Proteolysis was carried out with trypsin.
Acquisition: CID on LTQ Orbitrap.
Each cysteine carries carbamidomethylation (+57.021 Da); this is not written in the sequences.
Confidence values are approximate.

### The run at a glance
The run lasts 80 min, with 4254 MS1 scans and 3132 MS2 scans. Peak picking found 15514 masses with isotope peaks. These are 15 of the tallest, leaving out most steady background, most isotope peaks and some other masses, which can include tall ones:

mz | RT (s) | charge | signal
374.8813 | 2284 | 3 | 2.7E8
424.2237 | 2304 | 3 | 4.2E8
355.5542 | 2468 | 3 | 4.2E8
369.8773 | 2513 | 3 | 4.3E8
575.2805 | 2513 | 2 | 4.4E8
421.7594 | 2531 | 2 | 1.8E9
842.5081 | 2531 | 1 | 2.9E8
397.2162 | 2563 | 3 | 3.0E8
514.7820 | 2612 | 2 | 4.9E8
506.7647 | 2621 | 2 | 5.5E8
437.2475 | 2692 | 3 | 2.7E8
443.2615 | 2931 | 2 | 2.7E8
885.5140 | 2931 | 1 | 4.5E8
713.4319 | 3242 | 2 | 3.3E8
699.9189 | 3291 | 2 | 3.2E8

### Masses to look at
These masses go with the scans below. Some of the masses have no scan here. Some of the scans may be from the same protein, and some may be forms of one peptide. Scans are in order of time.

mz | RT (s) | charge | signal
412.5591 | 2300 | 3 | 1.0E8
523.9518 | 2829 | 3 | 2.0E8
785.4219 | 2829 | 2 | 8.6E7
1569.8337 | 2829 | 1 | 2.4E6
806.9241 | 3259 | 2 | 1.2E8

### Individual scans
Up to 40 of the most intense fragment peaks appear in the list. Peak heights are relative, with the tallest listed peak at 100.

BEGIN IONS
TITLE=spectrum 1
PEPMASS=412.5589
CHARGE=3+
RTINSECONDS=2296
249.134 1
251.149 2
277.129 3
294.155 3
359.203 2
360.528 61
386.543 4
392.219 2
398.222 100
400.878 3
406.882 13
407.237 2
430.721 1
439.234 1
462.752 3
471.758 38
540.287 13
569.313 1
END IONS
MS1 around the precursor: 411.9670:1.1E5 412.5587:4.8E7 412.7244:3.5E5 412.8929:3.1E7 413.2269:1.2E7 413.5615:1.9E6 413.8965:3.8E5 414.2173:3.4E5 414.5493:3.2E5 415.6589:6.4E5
Ranked matches:
1. (carb)-LHENIARPSR: toss-up
Assignments: 360.528 y9^3 | 471.758 y8^2 | 540.287 y9^2 | 406.882 parent-NH3^3 | 462.752 y8-H2O^2 | 294.155 b2 | 407.237 y7^2 | 359.203 y3 | 430.721 b7-NH3^2 | 569.313 y5-NH3 | 439.234 b7^2

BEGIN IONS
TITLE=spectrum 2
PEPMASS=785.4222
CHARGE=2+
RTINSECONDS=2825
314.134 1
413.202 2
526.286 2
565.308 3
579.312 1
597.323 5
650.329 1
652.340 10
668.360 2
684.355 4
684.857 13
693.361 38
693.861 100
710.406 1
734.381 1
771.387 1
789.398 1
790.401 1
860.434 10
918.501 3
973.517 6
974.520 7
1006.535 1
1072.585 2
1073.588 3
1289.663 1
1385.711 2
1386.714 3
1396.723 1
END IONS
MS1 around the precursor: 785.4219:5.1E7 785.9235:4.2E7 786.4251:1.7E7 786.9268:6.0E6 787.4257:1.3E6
Ranked matches:
1. AIPSEVLAHSYNLR: near certain
Assignments: 693.361 y12^2 | 860.434 y7 | 652.340 y5 | 974.520 y8+i | 973.517 y8 | 597.323 b6 | 684.355 y12-H2O^2 | 918.501 b9 | 565.308 y4 | 1072.585 y9 | 413.202 int. PSEV | 1385.711 y12 | 526.286 int. PSEVL | 789.398 y6 | 579.312 b6-H2O | 710.406 b7 | 771.387 y6-H2O | 314.134 int. PSE

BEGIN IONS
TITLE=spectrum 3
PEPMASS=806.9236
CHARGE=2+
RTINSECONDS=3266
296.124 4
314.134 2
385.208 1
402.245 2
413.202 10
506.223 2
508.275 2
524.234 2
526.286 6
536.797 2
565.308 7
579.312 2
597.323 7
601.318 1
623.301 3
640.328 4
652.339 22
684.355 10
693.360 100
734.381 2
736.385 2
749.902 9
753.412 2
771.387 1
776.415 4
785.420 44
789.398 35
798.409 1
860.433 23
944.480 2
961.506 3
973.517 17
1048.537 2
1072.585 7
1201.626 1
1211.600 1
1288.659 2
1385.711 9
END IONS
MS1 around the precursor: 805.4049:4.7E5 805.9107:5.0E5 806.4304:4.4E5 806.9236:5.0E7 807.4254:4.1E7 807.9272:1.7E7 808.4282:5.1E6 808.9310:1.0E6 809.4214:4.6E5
Compared with scan 2, this peptide measures about 43.00 Da heavier. Shared peaks include scan 2's y4, y5, y6, y7, y8, y9, y12 and y12^2. Shifted by that mass: that scan's b6 to 640.328, b7 to 753.412, b9 to 961.506.
Ranked matches:
1. (carb)-AIPSEVLAHSYNLR: likely
Assignments: 693.360 y12^2 | 789.398 y6 | 860.433 y7 | 652.339 y5 | 973.517 y8 | 413.202 int. PSEV | 684.355 y12-H2O^2 | 749.902 y13^2 | 1385.711 y12 | 597.323 int. PSEVLA | 565.308 y4 | 1072.585 y9 | 526.286 int. PSEVL | 296.124 int. PSE-H2O | 640.328 b6 | 961.506 b9 | 402.245 y3 | 314.134 int. PSE | 536.797 y9^2 | 1288.659 y11 | 753.412 b7 | 1048.537 b10 | 601.318 y10^2 | 798.409 parent-NH3^2 | 1201.626 y10 | 771.387 y6-H2O | 1211.600 b11

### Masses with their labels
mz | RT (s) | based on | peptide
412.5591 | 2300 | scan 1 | (carb)-LHENIARPSR (only a guess)
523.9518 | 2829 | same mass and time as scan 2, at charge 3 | AIPSEVLAHSYNLR
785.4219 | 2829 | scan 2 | AIPSEVLAHSYNLR
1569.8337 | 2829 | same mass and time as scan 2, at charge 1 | AIPSEVLAHSYNLR
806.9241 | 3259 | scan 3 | (carb)-AIPSEVLAHSYNLR (uncertain)